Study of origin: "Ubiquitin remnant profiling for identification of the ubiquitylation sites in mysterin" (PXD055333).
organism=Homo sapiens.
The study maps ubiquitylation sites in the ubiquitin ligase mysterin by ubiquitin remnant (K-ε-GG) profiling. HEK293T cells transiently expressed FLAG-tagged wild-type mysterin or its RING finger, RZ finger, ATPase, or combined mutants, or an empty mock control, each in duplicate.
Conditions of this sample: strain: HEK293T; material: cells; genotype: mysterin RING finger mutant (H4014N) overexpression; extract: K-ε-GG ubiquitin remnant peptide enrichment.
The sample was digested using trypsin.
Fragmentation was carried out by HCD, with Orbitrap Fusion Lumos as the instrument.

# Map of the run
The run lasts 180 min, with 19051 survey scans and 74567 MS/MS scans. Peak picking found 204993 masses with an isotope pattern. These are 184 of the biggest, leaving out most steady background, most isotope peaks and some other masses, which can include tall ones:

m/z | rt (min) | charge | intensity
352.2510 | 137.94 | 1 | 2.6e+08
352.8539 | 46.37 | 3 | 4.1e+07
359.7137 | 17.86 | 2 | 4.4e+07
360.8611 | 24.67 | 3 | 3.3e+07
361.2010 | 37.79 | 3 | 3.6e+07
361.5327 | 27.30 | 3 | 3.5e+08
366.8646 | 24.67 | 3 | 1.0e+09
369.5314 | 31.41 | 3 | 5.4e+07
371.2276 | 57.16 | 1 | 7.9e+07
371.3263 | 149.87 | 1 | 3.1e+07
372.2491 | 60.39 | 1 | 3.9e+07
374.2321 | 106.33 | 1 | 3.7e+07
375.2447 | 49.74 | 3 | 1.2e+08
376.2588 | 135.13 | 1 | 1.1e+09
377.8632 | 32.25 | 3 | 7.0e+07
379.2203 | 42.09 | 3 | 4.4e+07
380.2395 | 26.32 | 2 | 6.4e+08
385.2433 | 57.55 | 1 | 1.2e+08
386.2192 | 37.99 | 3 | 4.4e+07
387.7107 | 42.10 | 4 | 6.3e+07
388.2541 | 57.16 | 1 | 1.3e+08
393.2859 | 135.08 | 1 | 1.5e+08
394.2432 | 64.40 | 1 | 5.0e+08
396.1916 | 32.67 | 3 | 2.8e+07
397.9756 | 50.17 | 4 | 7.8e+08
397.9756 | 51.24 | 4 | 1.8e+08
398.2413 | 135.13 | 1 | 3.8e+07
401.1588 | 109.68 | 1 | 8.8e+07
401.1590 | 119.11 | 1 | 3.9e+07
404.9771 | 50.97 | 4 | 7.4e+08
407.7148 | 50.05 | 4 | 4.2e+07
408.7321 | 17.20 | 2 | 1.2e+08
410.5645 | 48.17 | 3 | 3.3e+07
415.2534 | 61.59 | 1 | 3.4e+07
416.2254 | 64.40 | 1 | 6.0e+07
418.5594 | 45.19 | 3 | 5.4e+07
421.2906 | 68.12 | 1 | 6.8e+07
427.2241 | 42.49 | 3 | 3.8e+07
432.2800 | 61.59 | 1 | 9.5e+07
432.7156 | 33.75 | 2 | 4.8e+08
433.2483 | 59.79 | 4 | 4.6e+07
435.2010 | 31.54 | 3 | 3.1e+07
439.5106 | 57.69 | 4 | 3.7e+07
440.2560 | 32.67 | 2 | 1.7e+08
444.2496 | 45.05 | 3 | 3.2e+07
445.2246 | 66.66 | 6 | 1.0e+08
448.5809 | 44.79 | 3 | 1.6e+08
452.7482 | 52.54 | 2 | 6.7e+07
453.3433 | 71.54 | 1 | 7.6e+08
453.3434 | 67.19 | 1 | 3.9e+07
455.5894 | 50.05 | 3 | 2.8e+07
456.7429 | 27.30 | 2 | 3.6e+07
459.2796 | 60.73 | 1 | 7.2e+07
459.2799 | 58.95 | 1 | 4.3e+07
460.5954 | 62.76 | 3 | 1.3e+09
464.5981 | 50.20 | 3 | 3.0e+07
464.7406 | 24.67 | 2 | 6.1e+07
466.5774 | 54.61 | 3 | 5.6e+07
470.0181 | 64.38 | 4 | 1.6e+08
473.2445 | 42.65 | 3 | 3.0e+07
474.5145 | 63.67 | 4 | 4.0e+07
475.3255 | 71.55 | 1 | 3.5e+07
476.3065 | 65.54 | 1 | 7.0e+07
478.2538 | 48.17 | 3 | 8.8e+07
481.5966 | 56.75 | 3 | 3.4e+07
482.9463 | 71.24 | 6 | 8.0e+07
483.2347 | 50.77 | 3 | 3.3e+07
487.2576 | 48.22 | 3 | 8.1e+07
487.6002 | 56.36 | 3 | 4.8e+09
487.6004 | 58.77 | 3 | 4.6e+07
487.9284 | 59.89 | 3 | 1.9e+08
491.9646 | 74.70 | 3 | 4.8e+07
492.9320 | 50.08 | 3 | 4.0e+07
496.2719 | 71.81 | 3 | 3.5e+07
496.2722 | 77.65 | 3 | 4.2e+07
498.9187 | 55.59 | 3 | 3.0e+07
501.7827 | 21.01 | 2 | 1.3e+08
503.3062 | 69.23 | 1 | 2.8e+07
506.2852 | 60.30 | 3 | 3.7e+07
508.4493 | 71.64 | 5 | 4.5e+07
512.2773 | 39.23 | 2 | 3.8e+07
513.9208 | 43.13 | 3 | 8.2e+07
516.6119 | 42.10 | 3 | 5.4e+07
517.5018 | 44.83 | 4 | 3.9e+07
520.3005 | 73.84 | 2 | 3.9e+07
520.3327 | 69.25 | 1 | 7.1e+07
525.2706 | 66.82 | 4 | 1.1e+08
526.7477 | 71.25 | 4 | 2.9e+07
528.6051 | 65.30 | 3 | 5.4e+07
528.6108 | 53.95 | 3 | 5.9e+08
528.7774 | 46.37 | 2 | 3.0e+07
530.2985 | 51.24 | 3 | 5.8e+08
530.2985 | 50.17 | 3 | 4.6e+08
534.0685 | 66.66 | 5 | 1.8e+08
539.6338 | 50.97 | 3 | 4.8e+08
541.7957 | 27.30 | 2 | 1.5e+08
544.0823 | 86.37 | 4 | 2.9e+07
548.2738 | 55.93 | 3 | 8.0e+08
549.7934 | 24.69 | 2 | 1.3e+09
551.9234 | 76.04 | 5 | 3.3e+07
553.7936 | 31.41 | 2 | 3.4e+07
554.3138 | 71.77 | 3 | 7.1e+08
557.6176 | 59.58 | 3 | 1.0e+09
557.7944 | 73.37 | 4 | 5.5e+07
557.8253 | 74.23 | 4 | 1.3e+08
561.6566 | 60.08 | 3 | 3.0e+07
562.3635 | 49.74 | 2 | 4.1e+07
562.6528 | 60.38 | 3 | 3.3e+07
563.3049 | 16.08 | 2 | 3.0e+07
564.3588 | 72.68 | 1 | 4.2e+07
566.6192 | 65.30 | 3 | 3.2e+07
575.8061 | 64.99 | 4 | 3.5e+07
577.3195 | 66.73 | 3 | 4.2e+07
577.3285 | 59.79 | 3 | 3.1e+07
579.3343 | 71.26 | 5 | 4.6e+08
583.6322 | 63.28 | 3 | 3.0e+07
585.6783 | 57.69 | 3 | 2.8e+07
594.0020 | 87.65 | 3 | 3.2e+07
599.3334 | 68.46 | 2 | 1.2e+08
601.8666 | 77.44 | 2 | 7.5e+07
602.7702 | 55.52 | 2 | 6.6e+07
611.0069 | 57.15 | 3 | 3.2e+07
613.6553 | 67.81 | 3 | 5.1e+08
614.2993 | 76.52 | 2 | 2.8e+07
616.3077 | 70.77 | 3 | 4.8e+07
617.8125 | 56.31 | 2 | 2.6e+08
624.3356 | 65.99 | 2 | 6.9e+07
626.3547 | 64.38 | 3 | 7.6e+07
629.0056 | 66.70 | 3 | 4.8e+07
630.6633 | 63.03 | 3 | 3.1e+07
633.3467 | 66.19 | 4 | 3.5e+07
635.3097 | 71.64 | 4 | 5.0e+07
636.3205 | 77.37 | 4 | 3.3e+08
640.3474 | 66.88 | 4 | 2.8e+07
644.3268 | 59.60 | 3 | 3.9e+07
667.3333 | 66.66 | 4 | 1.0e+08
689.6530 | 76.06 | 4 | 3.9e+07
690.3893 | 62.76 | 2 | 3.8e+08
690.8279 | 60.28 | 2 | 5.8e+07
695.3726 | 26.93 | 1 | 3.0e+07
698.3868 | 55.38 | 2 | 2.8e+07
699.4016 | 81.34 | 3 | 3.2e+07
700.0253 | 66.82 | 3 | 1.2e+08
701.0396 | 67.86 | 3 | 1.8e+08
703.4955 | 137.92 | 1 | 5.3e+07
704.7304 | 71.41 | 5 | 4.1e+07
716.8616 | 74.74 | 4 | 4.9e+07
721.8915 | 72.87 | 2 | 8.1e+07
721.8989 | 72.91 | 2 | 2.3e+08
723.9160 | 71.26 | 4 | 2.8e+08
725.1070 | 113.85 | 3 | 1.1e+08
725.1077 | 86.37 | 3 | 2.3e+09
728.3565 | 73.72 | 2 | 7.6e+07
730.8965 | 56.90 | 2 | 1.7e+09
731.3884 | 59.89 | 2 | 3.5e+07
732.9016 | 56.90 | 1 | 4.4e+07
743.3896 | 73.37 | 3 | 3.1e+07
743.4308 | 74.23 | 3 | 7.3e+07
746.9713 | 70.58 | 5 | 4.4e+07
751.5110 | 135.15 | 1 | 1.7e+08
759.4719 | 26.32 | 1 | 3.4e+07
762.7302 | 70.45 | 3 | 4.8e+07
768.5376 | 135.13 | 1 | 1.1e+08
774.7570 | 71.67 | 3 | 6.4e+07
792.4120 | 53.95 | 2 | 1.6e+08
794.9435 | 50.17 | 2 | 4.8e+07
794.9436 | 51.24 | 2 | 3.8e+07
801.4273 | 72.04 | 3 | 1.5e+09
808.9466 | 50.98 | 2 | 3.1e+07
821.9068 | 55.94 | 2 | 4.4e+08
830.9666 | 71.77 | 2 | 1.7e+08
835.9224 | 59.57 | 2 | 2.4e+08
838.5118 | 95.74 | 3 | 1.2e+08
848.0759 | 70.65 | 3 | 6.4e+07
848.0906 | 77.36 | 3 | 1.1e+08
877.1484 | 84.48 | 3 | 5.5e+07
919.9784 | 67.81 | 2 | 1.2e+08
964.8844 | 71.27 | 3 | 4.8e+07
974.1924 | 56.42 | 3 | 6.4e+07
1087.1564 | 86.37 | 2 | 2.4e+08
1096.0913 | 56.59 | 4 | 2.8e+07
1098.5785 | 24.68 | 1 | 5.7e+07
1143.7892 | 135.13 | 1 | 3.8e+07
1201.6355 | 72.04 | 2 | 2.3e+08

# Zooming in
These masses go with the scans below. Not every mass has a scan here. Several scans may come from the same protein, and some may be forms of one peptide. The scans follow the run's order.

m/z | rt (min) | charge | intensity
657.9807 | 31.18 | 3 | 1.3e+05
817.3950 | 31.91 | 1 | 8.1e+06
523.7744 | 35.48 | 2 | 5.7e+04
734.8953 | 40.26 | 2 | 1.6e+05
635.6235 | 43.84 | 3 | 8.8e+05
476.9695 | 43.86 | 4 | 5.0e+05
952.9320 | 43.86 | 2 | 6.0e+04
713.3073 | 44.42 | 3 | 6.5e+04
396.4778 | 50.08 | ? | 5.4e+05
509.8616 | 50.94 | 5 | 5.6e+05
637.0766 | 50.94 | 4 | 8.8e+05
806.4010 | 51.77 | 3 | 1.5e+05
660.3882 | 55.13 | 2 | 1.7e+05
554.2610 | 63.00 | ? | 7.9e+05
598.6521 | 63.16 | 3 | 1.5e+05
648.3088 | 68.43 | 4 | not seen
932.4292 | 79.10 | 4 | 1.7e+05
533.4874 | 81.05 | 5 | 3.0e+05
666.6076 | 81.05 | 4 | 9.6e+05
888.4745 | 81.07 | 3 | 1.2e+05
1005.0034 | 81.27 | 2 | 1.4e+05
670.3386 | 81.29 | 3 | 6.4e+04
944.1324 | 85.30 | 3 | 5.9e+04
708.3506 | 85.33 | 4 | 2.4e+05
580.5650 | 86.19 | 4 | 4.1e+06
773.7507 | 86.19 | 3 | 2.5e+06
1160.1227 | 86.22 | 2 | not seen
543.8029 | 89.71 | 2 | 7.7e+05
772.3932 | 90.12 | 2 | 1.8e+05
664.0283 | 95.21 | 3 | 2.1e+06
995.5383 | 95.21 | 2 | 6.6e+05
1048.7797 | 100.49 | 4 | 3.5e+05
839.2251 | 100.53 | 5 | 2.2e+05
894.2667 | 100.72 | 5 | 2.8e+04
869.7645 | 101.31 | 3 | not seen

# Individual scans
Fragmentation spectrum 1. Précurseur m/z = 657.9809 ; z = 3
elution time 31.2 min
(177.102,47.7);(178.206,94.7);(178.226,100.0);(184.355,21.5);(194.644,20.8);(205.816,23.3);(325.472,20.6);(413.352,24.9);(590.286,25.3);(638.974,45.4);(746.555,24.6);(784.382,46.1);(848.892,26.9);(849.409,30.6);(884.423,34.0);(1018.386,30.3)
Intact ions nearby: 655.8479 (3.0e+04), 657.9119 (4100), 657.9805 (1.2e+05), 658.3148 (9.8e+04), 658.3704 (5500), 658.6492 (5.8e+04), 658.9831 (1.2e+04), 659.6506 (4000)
Likeliest peptide: GFAEHGK(gg)QQQGREEEK
How sure: 30%
Next best: GFAEHGKQQQGREEEK(gg), probability 25%
The site of the modification is ambiguous.
From: Protein KHNYN (KHNYN, O15037), if the peptide is right
Peaks accounted for, assuming the first: a(2) at 177.102, b(13)(2+) at 784.382, y(15)(3+) at 638.974, y(14)(2+) at 884.423, b(14)(2+) at 848.892

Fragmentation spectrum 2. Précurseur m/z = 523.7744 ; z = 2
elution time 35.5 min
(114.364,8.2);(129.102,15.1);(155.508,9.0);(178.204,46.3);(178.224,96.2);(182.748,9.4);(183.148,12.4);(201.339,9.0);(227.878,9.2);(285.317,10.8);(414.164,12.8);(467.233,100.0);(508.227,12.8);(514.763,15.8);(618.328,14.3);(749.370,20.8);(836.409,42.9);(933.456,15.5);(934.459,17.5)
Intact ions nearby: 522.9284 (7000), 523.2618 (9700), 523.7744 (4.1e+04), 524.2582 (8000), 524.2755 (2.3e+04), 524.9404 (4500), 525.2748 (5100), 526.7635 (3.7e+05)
Likeliest peptide: IPSMSK(gg)NR
How sure: 99%
From: CD63 antigen (CD63, P08962)
Peaks accounted for: y(7)(2+) at 467.233, y(6) at 836.409, y(5) at 749.370, y(7) 13C at 934.459, precursor-18(2+) at 514.763, y(7) at 933.456, y(4) at 618.328, a(2) at 183.148

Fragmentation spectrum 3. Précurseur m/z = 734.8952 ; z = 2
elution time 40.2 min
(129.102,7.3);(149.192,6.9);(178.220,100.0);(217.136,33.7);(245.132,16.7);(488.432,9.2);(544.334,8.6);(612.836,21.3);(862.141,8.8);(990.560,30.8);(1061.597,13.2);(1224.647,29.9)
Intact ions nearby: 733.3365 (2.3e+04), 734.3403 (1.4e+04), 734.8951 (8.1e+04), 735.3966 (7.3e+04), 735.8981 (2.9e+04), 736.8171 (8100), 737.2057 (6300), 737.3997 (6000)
Likeliest peptide: MIYASSKDAIK(gg)K
How sure: 45%
Next best: MIYASSK(gg)DAIKK, probability 45%
The site of the modification is ambiguous.
From: Cofilin-1 (CFL1, P23528) (or a close relative)
Peaks accounted for, assuming the first: a(2) at 217.136, y(8) at 990.560, y(10)(2+) at 612.836, b(2) at 245.132, y(9) at 1061.597, y(1)-18 at 129.102

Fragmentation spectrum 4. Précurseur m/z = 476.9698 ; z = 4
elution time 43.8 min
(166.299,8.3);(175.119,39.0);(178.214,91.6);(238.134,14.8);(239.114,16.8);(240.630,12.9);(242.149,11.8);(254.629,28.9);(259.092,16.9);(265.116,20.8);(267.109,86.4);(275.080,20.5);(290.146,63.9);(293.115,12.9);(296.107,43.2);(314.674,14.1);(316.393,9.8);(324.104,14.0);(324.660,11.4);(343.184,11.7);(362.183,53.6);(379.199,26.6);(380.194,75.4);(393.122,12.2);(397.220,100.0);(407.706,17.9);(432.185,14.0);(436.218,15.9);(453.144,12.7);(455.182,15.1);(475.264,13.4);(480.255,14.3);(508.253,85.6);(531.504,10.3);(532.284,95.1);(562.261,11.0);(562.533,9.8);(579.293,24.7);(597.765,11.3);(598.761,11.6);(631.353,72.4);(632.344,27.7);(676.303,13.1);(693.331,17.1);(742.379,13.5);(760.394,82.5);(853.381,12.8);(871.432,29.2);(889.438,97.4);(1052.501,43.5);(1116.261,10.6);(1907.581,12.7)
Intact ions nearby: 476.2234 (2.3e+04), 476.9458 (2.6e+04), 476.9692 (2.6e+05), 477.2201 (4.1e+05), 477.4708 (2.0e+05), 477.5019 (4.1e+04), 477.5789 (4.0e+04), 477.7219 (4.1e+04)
Likeliest peptide: HELQANC(cam)YEEVK(gg)DR
How sure: 99%
From: Cofilin-1 (CFL1, P23528)
Peaks accounted for: y(6) at 889.438, y(3) at 532.284, b(2) at 267.109, b(4) at 508.253, y(5) at 760.394, b(3) at 380.194, y(4) at 631.353, y(2) at 290.146, b(3)-18 at 362.183, y(7) at 1052.501, internal C(cam)Y-28 at 296.107, y(1) at 175.119, y(6)-18 at 871.432, b(4)(2+) at 254.629, b(5) at 579.293, internal NC(cam) at 275.080, b(6) at 693.331, internal EE at 259.092, a(2) at 239.114, y(6)-18(2+) at 436.218, a(4) at 480.255, internal C(cam)Y at 324.104, y(5)-18 at 742.379, b(6)-17 at 676.303, internal YE at 293.115, internal C(cam)YE at 453.144, internal LQ at 242.149, y(8)-18(2+) at 597.765, b(5)-17 at 562.261

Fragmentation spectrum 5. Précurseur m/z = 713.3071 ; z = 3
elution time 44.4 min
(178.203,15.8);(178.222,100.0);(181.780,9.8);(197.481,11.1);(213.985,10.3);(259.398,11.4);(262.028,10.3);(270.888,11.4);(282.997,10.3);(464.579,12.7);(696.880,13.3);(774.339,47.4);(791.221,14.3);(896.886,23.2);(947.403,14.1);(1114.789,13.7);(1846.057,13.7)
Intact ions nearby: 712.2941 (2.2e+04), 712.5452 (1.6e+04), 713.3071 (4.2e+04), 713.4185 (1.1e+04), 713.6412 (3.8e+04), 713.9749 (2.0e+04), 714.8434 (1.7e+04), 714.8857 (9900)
Likeliest peptide: (ac)-AMTGSTPC(cam)SSMSNHTK(gg)ER
How sure: 60%
From: Serine/threonine-protein kinase 38 (STK38, Q15208), if the peptide is right
Peaks accounted for: y(12)(2+) at 774.339, y(15)(2+) at 896.886, y(16)(2+) at 947.403

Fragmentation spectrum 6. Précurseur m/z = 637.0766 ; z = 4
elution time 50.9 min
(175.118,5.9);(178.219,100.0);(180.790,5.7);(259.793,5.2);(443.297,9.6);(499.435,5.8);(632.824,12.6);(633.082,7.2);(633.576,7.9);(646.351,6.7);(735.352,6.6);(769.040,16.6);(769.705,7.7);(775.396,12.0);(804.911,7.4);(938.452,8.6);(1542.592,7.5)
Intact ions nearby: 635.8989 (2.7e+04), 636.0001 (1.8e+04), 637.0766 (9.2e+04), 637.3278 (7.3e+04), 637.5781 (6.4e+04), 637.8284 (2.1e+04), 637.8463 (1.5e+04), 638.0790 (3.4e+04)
Likeliest peptide: K(gg)LTGIKHELQANC(cam)YEEVKDR
How sure: 30%
Next best: KLTGIK(gg)HELQANC(cam)YEEVKDR, probability 25%
The site of the modification is ambiguous.
From: Cofilin-1 (CFL1, P23528), if the peptide is right
Peaks accounted for, assuming the first: precursor-17(4+) at 632.824, y(6) at 775.396, y(7) at 938.452, y(5) at 646.351, y(1) at 175.118

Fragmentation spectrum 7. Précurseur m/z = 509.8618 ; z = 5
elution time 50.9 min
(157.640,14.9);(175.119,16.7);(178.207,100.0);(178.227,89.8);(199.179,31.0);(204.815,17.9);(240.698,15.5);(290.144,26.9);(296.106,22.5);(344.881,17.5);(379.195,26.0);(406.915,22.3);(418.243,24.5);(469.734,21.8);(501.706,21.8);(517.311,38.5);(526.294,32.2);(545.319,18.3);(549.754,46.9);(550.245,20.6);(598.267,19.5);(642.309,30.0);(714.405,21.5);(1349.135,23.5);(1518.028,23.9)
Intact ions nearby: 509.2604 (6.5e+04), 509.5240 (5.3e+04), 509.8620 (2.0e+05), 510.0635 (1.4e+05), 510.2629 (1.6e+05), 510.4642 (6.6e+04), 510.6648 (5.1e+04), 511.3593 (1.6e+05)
Likeliest peptide: KLTGIK(gg)HELQANC(cam)YEEVKDR
How sure: 50%
Next best: K(gg)LTGIKHELQANC(cam)YEEVKDR, probability 40%
The site of the modification is ambiguous.
From: Cofilin-1 (CFL1, P23528)
Peaks accounted for, assuming the first: y(8)(2+) at 549.754, y(4) at 517.311, y(2) at 290.144, y(6)-18(2+) at 379.195, y(3) at 418.243, y(7)(2+) at 469.734, y(9)-17(2+) at 598.267, y(1) at 175.119

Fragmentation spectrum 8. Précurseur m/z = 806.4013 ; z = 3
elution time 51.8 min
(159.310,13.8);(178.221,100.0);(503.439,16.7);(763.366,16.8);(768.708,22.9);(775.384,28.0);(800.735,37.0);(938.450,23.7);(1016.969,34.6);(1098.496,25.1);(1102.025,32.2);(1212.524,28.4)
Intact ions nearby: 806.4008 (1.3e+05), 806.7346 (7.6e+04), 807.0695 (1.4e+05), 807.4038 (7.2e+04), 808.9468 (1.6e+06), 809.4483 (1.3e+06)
Likeliest peptide: LTGIK(gg)HELQANC(cam)YEEVKDR
How sure: 90%
From: Cofilin-1 (CFL1, P23528)
Peaks accounted for: y(15)(2+) at 1016.969, y(17)(2+) at 1102.025, y(9) at 1212.524, y(6) at 775.384, y(7) at 938.450

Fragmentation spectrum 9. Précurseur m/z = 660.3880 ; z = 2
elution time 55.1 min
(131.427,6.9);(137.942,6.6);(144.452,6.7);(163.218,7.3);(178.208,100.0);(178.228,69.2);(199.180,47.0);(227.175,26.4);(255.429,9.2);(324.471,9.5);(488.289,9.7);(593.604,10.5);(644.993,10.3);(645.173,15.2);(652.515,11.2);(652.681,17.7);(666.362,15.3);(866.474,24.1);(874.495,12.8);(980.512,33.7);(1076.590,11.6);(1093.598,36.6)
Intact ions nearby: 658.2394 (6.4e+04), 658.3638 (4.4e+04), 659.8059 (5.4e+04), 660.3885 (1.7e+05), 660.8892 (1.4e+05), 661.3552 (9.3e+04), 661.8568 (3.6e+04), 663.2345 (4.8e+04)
Likeliest peptide: LIINSLYK(gg)NK
How sure: 80%
Next best: LIINSLYKNK(gg), probability 5%
The site of the modification is ambiguous.
From: Endoplasmin (HSP90B1, P14625)
Peaks accounted for, assuming the first: a(2) at 199.180, y(8) at 1093.598, y(7) at 980.512, b(2) at 227.175, y(6) at 866.474, y(4) at 666.362, y(8)-17 at 1076.590

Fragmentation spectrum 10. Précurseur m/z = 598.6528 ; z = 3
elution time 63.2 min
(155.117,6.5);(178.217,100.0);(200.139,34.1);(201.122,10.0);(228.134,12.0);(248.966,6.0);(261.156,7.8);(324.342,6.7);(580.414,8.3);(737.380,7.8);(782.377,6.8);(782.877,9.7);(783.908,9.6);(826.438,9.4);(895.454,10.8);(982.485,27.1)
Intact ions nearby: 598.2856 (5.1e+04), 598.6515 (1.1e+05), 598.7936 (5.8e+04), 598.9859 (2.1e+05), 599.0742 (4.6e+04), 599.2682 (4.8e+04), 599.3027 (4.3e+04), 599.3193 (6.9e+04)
Likeliest peptide: NLGTIAK(gg)SGTSEFLNK
How sure: 90%
From: Endoplasmin (HSP90B1, P14625)
Peaks accounted for: a(2) at 200.139, y(9) at 982.485, b(2) at 228.134, y(8) at 895.454, y(14)(2+) at 783.908, y(6) at 737.380, y(2) at 261.156

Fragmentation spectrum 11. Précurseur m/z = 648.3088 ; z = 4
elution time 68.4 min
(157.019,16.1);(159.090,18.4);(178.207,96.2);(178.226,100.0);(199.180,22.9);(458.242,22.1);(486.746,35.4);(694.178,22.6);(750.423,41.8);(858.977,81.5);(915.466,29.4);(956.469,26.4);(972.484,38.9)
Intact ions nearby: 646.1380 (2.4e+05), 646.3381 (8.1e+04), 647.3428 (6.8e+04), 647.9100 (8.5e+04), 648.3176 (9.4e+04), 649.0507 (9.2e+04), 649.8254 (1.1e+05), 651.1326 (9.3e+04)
Likeliest peptide: DC(cam)PDNPHIWLQLEGPK(gg)ENASR
How sure: 60%
From: Protein KHNYN (KHNYN, O15037), if the peptide is right
Peaks accounted for: y(8) at 972.484, y(8)(2+) at 486.746, y(7) at 915.466, y(7)(2+) at 458.242, immonium W at 159.090

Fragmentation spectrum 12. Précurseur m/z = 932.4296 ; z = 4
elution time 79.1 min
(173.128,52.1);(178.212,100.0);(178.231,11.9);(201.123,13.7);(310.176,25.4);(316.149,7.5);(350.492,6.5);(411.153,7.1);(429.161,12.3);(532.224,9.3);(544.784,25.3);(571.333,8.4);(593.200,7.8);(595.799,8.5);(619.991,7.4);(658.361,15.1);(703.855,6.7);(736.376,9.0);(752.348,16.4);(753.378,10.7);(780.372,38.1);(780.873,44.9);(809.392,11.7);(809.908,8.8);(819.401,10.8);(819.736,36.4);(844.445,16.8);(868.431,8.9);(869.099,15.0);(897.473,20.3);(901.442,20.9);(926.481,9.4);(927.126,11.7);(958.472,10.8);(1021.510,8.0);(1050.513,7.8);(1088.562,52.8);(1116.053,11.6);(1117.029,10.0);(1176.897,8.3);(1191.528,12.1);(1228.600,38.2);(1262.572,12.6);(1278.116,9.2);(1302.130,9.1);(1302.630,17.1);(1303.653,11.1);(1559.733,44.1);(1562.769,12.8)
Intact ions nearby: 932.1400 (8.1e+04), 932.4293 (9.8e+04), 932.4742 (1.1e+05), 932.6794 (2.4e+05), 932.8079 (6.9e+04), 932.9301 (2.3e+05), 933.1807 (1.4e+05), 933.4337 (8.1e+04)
Likeliest peptide: SIDDTSNFDEFPESDILK(gg)PTVATSNHPETDYK
How sure: 90%
From: Serine/threonine-protein kinase 38 (STK38, Q15208)
Peaks accounted for: a(2) at 173.128, y(14)(2+) 13C at 780.873, y(14) at 1559.733, y(21)(2+) at 1228.600, y(14)(2+) at 780.372, y(2) at 310.176, y(15)(2+) at 901.442, y(22)(2+) 13C at 1302.630, y(6) at 752.348, b(2) at 201.123, y(11) at 1262.572, internal PESD at 429.161, y(10) at 1191.528, y(21)(3+) at 819.401, b(5) at 532.224, y(22)(2+) at 1302.130, y(22)(3+) at 868.431, b(3) at 316.149

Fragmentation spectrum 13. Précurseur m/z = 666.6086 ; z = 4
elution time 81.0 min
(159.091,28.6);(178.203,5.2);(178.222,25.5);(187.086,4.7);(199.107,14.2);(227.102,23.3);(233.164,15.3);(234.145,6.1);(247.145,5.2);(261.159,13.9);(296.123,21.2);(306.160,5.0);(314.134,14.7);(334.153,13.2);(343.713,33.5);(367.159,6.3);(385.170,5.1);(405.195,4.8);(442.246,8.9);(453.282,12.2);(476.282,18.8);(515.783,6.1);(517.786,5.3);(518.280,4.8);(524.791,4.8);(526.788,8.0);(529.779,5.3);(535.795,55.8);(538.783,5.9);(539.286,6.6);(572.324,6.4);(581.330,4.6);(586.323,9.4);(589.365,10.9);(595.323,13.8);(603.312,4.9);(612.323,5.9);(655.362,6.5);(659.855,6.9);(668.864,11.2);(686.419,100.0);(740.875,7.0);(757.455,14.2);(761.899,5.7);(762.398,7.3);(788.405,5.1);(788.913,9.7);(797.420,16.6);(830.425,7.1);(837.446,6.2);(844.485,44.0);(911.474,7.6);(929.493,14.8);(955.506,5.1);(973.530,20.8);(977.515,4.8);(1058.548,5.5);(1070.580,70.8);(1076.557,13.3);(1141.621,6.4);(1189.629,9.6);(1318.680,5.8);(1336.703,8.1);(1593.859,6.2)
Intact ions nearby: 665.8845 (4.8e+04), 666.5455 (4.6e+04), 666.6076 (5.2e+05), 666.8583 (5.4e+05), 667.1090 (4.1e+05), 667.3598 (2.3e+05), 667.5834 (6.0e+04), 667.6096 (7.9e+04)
Likeliest peptide: ESKKEDLVFIFWAPESAPLK(gg)SK
How sure: 98%
From: Cofilin-1 (CFL1, P23528) (or a close relative)
Peaks accounted for: y(5) at 686.419, y(9) at 1070.580, y(9)(2+) at 535.795, y(7) at 844.485, y(5)(2+) at 343.713, immonium W at 159.091, internal PE at 227.102, internal PES-18 at 296.123, y(8) at 973.530, y(3) at 476.282, b(13)(2+) at 797.420, internal FI-28 at 233.164, b(8) at 929.493, internal PES at 314.134, y(6) at 757.455, internal PE-28 at 199.107, internal FI at 261.159, b(10)(2+) at 595.323, b(9) at 1076.557, internal FW at 334.153, internal PLK(gg) at 453.282, b(11)(2+) at 668.864, y(4) at 589.365, b(13)-17(2+) at 788.913, b(10)-18(2+) at 586.323, b(11) at 1336.703, y(9)-18(2+) at 526.788, b(8)-18 at 911.474, b(12)(2+) 13C at 762.398, b(7) at 830.425, b(11)-18(2+) at 659.855, b(9)(2+) 13C at 539.286, y(10) at 1141.621, y(2) at 234.145, b(9)(2+) at 538.783, b(12)(2+) at 761.899, b(9)-18 at 1058.548, b(9)-18(2+) at 529.779, internal VF at 247.145, internal APES at 385.170, b(13)-18(2+) at 788.405, internal FW-28 at 306.160

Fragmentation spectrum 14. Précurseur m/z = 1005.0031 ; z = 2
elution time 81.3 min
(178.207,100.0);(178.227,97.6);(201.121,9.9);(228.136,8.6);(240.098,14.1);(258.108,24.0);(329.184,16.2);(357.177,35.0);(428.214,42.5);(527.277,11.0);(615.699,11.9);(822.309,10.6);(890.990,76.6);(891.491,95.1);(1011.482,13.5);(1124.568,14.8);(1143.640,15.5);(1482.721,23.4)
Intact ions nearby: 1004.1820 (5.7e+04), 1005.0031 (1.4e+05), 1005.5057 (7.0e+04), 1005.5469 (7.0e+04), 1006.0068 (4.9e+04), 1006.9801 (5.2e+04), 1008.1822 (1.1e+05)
Likeliest peptide: (ac)-ASGVAVSDGVIK(gg)VFNDM(ox)K
How sure: 85%
From: Cofilin-1 (CFL1, P23528)
Peaks accounted for: b(5) at 428.214, b(4) at 357.177, b(3) at 258.108, y(12) at 1482.721, a(4) at 329.184, y(8) at 1124.568, b(3)-18 at 240.098, y(7) at 1011.482, b(6) at 527.277, internal GVA at 228.136

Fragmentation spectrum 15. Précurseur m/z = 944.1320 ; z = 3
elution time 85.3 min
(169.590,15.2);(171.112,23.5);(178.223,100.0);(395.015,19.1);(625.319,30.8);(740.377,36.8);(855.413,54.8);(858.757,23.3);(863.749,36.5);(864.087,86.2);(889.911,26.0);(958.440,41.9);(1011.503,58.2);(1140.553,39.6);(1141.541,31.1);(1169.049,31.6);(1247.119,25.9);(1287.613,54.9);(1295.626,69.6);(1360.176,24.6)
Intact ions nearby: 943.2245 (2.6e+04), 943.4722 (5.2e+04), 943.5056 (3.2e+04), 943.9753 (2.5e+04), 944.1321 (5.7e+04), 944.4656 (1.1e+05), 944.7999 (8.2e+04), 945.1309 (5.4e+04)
Likeliest peptide: IGAPGVEEIK(gg)SNSFFEGVDWEHIR
How sure: 90%
From: Serine/threonine-protein kinase 38 (STK38, Q15208)
Peaks accounted for: y(21)(3+) 13C at 864.087, y(8) at 1011.503, y(10) at 1287.613, y(6) at 855.413, y(9) at 1140.553, y(5) at 740.377, y(21)(3+) at 863.749, internal PGVEEI at 625.319, b(2) at 171.112

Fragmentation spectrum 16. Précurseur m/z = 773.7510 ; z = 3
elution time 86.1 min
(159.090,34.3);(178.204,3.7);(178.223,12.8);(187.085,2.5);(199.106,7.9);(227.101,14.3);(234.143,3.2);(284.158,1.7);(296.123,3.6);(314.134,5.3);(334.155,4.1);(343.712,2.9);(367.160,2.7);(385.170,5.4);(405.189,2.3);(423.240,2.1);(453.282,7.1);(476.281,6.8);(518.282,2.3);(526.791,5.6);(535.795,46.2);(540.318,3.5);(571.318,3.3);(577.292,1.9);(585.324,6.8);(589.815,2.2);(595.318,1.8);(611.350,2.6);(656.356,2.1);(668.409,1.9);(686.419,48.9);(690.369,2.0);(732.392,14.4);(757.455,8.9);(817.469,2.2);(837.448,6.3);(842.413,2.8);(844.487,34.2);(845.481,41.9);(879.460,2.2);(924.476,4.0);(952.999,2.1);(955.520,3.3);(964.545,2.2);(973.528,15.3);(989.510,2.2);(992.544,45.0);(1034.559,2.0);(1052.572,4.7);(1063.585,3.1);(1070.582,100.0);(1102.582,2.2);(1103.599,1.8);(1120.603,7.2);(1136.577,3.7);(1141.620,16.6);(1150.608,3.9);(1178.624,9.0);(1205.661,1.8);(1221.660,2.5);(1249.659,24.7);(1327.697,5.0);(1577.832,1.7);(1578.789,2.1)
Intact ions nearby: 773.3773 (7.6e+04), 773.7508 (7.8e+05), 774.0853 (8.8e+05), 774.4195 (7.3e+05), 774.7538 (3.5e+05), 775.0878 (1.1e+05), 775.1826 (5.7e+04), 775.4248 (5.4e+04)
Compared with scan 13, the neutral mass is about 344.17 Da lighter. Recurring here: scan 13's y(5), y(5)(2+), y(6), y(7), y(8), y(9), y(9)(2+) and y(10). Shifted by that mass, divided by the ion's charge: that scan's b(8) to 585.324 (b(5) here), b(9) to 732.392 (b(6) here), b(10)(2+) to 423.240 (b(7)(2+) here), b(11) to 992.544 (b(8) here), b(12)(2+) to 589.815 (b(9)(2+) here).
Likeliest peptide: KEDLVFIFWAPESAPLK(gg)SK
How sure: 98%
From: Cofilin-1 (CFL1, P23528) (or a close relative)
Peaks accounted for: y(9) at 1070.582, y(5) at 686.419, y(9)(2+) at 535.795, b(8) at 992.544, b(7) at 845.481, immonium W at 159.090, y(7) at 844.487, b(10) at 1249.659, y(10) at 1141.620, y(8) at 973.528, b(6) at 732.392, internal PE at 227.101, b(9) at 1178.624, y(6) at 757.455, internal PE-28 at 199.106, internal PLK(gg) at 453.282, b(5) at 585.324, y(3) at 476.281, y(9)-18(2+) at 526.791, internal APES at 385.170, internal PES at 314.134, y(11) at 1327.697, y(9)-18 at 1052.572, internal FW at 334.155, internal PES-18 at 296.123, y(8)-18 at 955.520, y(10)(2+) at 571.318, y(2) at 234.143, y(5)(2+) at 343.712, a(10) at 1221.660, internal FWA at 405.189, b(9)(2+) at 589.815, a(8) at 964.545, b(7)(2+) at 423.240, y(5)-18 at 668.409, b(5)-18(2+) at 284.158

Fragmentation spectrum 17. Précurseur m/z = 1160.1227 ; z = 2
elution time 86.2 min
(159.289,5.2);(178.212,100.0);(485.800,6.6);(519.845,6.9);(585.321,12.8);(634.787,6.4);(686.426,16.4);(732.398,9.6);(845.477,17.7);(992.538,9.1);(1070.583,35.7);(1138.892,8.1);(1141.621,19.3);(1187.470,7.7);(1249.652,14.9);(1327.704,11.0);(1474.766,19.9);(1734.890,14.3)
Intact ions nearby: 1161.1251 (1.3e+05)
The same neutral mass as scan 16, in a different charge state and at about the same time. The peaks in common include scan 16's b(6), b(7), b(8), b(10), y(5), y(9), y(10) and y(11).
Likeliest peptide: KEDLVFIFWAPESAPLK(gg)SK
How sure: 85%
From: Cofilin-1 (CFL1, P23528) (or a close relative)
Peaks accounted for: y(9) at 1070.583, y(12) at 1474.766, y(10) at 1141.621, b(7) at 845.477, y(5) at 686.426, b(10) at 1249.652, y(14) at 1734.890, b(5) at 585.321, y(11) at 1327.704, b(6) at 732.398, b(8) at 992.538

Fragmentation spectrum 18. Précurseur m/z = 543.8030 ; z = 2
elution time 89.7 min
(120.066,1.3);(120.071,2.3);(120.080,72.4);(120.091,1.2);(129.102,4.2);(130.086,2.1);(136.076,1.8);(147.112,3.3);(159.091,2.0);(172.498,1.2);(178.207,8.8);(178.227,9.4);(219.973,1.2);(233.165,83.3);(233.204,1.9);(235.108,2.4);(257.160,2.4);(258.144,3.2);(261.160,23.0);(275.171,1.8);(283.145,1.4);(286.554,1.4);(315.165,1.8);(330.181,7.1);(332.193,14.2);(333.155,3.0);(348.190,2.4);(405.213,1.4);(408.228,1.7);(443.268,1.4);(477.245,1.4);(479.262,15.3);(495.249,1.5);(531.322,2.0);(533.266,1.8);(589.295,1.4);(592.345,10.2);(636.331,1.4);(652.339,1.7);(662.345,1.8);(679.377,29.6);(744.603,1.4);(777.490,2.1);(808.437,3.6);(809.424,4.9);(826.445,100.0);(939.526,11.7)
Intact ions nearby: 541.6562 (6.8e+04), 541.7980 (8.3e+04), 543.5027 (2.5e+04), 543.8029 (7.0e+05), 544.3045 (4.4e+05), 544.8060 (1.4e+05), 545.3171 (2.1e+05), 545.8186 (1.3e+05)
Likeliest peptide: FLFSLFGQK
How sure: 99%
From: Aminoacyl tRNA synthase complex-interacting multifunctional protein 2 (AIMP2, Q13155)
Peaks accounted for: y(7) at 826.445, a(2) at 233.165, immonium F at 120.080, y(6) at 679.377, b(2) at 261.160, y(4) at 479.262, y(3) at 332.193, y(8) at 939.526, y(5) at 592.345, internal LFS-18 at 330.181, y(7)-17 at 809.424, y(1)-18 at 129.102, y(7)-18 at 808.437, y(1) at 147.112, y(2)-17 at 258.144, internal FGQ at 333.155, y(2)-18 at 257.160, internal FS at 235.108, internal LFS at 348.190, y(1)-17 at 130.086, y(3)-17 at 315.165, y(6)-17 at 662.345, y(2) at 275.171, b(3) at 408.228, y(7)-17(2+) at 405.213, b(4)-18 at 477.245

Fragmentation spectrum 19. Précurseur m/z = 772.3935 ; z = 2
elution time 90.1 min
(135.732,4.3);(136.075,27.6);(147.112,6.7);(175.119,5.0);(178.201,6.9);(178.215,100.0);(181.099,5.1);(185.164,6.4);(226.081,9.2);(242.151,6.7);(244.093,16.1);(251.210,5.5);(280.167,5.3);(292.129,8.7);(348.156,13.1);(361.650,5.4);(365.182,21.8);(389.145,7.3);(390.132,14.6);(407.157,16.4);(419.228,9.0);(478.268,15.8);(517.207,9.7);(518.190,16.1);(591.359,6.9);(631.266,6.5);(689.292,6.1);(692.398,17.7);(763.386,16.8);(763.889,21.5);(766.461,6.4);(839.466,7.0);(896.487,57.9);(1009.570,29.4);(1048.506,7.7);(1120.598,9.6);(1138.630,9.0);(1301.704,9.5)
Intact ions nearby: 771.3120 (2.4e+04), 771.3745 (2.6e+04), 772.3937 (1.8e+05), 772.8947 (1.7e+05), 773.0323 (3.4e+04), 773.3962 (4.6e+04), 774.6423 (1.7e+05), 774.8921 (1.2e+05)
Likeliest peptide: QDYQLGFTLIW(diox)K
How sure: 90%
From: Aminoacyl tRNA synthase complex-interacting multifunctional protein 2 (AIMP2, Q13155)
Peaks accounted for: y(7) at 896.487, y(8) at 1009.570, immonium Y at 136.075, y(2) at 365.182, precursor-18(2+) 13C at 763.889, y(5) at 692.398, precursor-18(2+) at 763.386, b(3) at 407.157, b(2) at 244.093, b(4)-17 at 518.190, y(3) at 478.268, b(3)-17 at 390.132, y(2)-17 at 348.156, b(4)-18 at 517.207, y(9)-17 at 1120.598, b(2)-18 at 226.081, internal LGFT at 419.228, internal YQ at 292.129, b(9)-18 at 1048.506, b(3)-18 at 389.145, y(6) at 839.466, internal QL at 242.151, y(1) at 147.112, b(5)-17 at 631.266

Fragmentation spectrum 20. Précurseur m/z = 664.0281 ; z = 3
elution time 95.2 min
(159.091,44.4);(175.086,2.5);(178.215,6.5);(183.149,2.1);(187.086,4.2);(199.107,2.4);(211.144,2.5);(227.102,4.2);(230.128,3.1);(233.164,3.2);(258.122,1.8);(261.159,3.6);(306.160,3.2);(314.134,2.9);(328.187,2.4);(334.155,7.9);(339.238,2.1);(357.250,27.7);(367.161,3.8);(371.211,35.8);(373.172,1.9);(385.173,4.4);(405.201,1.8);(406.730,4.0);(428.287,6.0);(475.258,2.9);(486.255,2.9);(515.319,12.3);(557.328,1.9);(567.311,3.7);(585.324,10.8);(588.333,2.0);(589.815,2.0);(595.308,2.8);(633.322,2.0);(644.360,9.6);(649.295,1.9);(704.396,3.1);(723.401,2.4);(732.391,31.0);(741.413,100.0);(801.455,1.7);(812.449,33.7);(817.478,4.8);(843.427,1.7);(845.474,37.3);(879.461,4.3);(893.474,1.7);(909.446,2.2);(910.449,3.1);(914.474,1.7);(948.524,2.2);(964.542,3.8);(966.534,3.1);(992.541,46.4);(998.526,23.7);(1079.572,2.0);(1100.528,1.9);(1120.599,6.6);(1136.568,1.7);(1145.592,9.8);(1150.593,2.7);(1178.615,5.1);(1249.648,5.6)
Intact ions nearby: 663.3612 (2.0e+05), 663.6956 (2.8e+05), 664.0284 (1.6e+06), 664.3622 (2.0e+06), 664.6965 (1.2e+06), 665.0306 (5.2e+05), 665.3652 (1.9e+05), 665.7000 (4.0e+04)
Against scan 17, this peptide measures about 329.17 Da lighter. The peaks in common include that scan's b(5), b(6), b(7), b(8) and b(10). Shifted by that mass: that scan's y(5) to 357.250 (y(3) here), y(9) to 741.413 (y(7) here), y(10) to 812.449 (y(8) here), y(11) to 998.526 (y(9) here), y(12) to 1145.592 (y(10) here).
Likeliest peptide: KEDLVFIFWAPESAPLK
How sure: 99%
From: Cofilin-1 (CFL1, P23528) (or a close relative)
Peaks accounted for: y(7) at 741.413, b(8) at 992.541, immonium W at 159.091, b(7) at 845.474, y(7)(2+) at 371.211, y(8) at 812.449, b(6) at 732.391, y(3) at 357.250, y(9) at 998.526, y(5) at 515.319, b(5) at 585.324, y(10) at 1145.592, y(6) at 644.360, internal FW at 334.155, y(4) at 428.287, b(10) at 1249.648, b(9) at 1178.615, a(7) at 817.478, internal APES at 385.173, internal PE at 227.102, b(3)(2+) at 187.086, y(8)(2+) at 406.730, a(8) at 964.542, b(5)-18 at 567.311, internal FI at 261.159, internal FI-28 at 233.164, internal FW-28 at 306.160, a(6) at 704.396, internal WA-28 at 230.128, internal PES at 314.134, b(4) at 486.255, internal DLVF at 475.258, internal PESAPL at 595.308, internal PL at 211.144, internal PE-28 at 199.107, internal DLV at 328.187, y(7)-18 at 723.401, y(3)-18 at 339.238, internal PL-28 at 183.149, b(9)(2+) at 589.815, b(3) at 373.172, a(5) at 557.328, internal WA at 258.122

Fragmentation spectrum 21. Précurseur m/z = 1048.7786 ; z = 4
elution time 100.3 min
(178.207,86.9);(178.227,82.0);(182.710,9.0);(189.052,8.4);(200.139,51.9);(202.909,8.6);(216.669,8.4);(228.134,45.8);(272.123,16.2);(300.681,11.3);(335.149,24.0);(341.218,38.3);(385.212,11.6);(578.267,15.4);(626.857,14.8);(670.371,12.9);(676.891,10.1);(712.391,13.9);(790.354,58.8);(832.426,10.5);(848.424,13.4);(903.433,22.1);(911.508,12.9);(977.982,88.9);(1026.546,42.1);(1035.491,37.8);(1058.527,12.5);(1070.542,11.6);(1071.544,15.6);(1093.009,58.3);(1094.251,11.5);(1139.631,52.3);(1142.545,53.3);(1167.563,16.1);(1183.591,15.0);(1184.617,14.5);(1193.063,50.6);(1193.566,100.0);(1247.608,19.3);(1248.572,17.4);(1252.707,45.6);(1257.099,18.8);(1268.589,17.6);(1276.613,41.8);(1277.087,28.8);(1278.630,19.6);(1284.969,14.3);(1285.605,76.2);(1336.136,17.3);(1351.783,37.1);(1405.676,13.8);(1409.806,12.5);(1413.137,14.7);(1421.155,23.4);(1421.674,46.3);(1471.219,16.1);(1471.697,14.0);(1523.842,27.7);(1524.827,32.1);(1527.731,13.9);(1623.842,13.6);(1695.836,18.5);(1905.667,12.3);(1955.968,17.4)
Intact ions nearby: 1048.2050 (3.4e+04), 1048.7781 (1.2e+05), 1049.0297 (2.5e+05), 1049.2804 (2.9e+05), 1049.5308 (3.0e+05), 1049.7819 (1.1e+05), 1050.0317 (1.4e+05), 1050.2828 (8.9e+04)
Likeliest peptide: NIILEEGKEILVGDVGQTVDDPYATFVK(gg)MLPDKDC(cam)R
How sure: 99%
From: Cofilin-1 (CFL1, P23528)
Peaks accounted for: y(19)(2+) 13C at 1193.566, y(15)(2+) at 977.982, y(21)(2+) at 1285.605, y(6) at 790.354, y(17)(2+) at 1093.009, y(18)(2+) at 1142.545, b(10) at 1139.631, a(2) at 200.139, y(19)(2+) at 1193.063, b(2) at 228.134, b(11) at 1252.707, b(9) at 1026.546, y(9) at 1276.613, b(3) at 341.218, y(16)(2+) at 1035.491, b(12) at 1351.783, y(21)-17(2+) at 1277.087, b(14) at 1523.842, y(2) at 335.149, y(24)(2+) at 1421.155, y(7) at 903.433, y(20)(2+) at 1257.099, y(20)-17(2+) at 1248.572, internal VGD at 272.123, y(4) at 578.267, b(11)(2+) at 626.857, b(6) at 712.391

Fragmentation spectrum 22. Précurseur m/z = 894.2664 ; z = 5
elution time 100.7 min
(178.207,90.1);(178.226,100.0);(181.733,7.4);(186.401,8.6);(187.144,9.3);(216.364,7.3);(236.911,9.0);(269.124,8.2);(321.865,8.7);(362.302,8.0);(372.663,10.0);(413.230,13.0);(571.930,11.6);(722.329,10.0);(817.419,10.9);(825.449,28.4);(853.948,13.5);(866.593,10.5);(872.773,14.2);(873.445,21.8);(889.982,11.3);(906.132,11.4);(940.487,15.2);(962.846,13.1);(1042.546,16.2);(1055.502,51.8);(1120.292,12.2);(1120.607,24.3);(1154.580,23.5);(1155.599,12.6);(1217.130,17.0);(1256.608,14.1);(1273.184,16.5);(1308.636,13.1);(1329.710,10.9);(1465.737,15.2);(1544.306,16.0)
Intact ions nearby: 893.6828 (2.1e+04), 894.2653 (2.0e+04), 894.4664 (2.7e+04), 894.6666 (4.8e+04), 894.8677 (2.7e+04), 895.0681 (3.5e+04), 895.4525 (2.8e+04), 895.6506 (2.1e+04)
Likeliest peptide: AVLFC(cam)LSEDK(gg)KNIILEEGKEILVGDVGQTVDDPYATFVK
How sure: 20%
Next best: AVLFC(cam)LSEDKK(gg)NIILEEGKEILVGDVGQTVDDPYATFVK, probability 20%; AVLFC(cam)LSEDKKNIILEEGK(gg)EILVGDVGQTVDDPYATFVK, probability 15%
The site of the modification is ambiguous.
From: Cofilin-1 (CFL1, P23528), if the peptide is right
Peaks accounted for, assuming the first: y(9) at 1055.502, y(7) at 825.449, y(10) at 1154.580, y(8) at 940.487, y(7)(2+) at 413.230

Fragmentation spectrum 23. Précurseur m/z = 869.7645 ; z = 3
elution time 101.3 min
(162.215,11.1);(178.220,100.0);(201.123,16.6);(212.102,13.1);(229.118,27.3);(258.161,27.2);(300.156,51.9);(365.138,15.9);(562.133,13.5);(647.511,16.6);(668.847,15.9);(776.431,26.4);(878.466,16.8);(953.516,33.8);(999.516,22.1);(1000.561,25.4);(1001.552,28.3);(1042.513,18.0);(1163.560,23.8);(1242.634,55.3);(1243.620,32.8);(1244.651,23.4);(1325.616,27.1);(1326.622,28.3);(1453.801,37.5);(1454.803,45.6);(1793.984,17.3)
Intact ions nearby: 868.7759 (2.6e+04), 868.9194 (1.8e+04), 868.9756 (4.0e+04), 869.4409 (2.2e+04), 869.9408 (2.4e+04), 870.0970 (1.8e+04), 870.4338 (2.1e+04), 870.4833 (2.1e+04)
Likeliest peptide: none found

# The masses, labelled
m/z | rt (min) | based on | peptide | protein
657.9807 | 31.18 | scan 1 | GFAEHGK(gg)QQQGREEEK (only a guess) | KHNYN, if the peptide is right
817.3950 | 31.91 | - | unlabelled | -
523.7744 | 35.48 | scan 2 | IPSMSK(gg)NR | CD63
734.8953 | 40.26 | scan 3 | MIYASSKDAIK(gg)K (site uncertain) | CFL1 (or a close relative)
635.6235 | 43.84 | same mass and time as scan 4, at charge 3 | HELQANC(cam)YEEVK(gg)DR | CFL1
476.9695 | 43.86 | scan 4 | HELQANC(cam)YEEVK(gg)DR | CFL1
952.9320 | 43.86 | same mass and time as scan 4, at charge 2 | HELQANC(cam)YEEVK(gg)DR | CFL1
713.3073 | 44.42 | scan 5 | (ac)-AMTGSTPC(cam)SSMSNHTK(gg)ER (uncertain) | STK38, if the peptide is right
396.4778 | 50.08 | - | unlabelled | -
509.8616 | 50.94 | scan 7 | KLTGIK(gg)HELQANC(cam)YEEVKDR (site uncertain) | CFL1
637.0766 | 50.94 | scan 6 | K(gg)LTGIKHELQANC(cam)YEEVKDR (only a guess) | CFL1, if the peptide is right
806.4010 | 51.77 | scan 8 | LTGIK(gg)HELQANC(cam)YEEVKDR | CFL1
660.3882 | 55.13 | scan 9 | LIINSLYK(gg)NK (site uncertain) | HSP90B1
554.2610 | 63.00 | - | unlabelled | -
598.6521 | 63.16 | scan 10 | NLGTIAK(gg)SGTSEFLNK | HSP90B1
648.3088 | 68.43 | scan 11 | DC(cam)PDNPHIWLQLEGPK(gg)ENASR (uncertain) | KHNYN, if the peptide is right
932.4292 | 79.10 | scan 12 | SIDDTSNFDEFPESDILK(gg)PTVATSNHPETDYK | STK38
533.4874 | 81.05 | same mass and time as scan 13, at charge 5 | ESKKEDLVFIFWAPESAPLK(gg)SK | CFL1 (or a close relative)
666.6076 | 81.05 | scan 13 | ESKKEDLVFIFWAPESAPLK(gg)SK | CFL1 (or a close relative)
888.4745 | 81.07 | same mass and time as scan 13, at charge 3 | ESKKEDLVFIFWAPESAPLK(gg)SK | CFL1 (or a close relative)
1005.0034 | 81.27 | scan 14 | (ac)-ASGVAVSDGVIK(gg)VFNDM(ox)K | CFL1
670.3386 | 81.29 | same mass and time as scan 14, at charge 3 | (ac)-ASGVAVSDGVIK(gg)VFNDM(ox)K | CFL1
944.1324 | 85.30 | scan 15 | IGAPGVEEIK(gg)SNSFFEGVDWEHIR | STK38
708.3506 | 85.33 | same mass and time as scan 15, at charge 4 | IGAPGVEEIK(gg)SNSFFEGVDWEHIR | STK38
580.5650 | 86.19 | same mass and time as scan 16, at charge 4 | KEDLVFIFWAPESAPLK(gg)SK | CFL1 (or a close relative)
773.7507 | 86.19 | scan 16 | KEDLVFIFWAPESAPLK(gg)SK | CFL1 (or a close relative)
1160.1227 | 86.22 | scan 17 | KEDLVFIFWAPESAPLK(gg)SK | CFL1 (or a close relative)
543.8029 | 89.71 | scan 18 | FLFSLFGQK | AIMP2
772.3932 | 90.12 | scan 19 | QDYQLGFTLIW(diox)K | AIMP2
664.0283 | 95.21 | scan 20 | KEDLVFIFWAPESAPLK | CFL1 (or a close relative)
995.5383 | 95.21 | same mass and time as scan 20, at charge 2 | KEDLVFIFWAPESAPLK | CFL1 (or a close relative)
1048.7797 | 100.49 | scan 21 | NIILEEGKEILVGDVGQTVDDPYATFVK(gg)MLPDKDC(cam)R | CFL1
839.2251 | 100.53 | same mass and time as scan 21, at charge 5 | NIILEEGKEILVGDVGQTVDDPYATFVK(gg)MLPDKDC(cam)R | CFL1
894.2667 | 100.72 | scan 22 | AVLFC(cam)LSEDK(gg)KNIILEEGKEILVGDVGQTVDDPYATFVK (only a guess) | CFL1, if the peptide is right
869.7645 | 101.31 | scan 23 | unlabelled | -

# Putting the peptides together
- Scans 3, 4, 7, 8, 13, 14, 16, 17, 20 and 21: 9 peptides of Cofilin-1 (CFL1, P23528). These scans cover residues 2-19, 46-81 and 93-146 of its 166 residues. 4 of the peptides could also come from a close relative. Scans 6 and 22 may belong here too.
- Scans 9 and 10: 2 peptides of Endoplasmin (HSP90B1, P14625). These scans cover residues 88-97 and 162-177 of its 803 residues.
- Scans 12 and 15: 2 peptides of Serine/threonine-protein kinase 38 (STK38, Q15208). These scans cover residues 368-391 and 403-434 of its 465 residues. Scan 5 may belong here too.
- Scans 18 and 19: 2 peptides of Aminoacyl tRNA synthase complex-interacting multifunctional protein 2 (AIMP2, Q13155). These scans cover residues 179-190 and 216-224 of its 320 residues.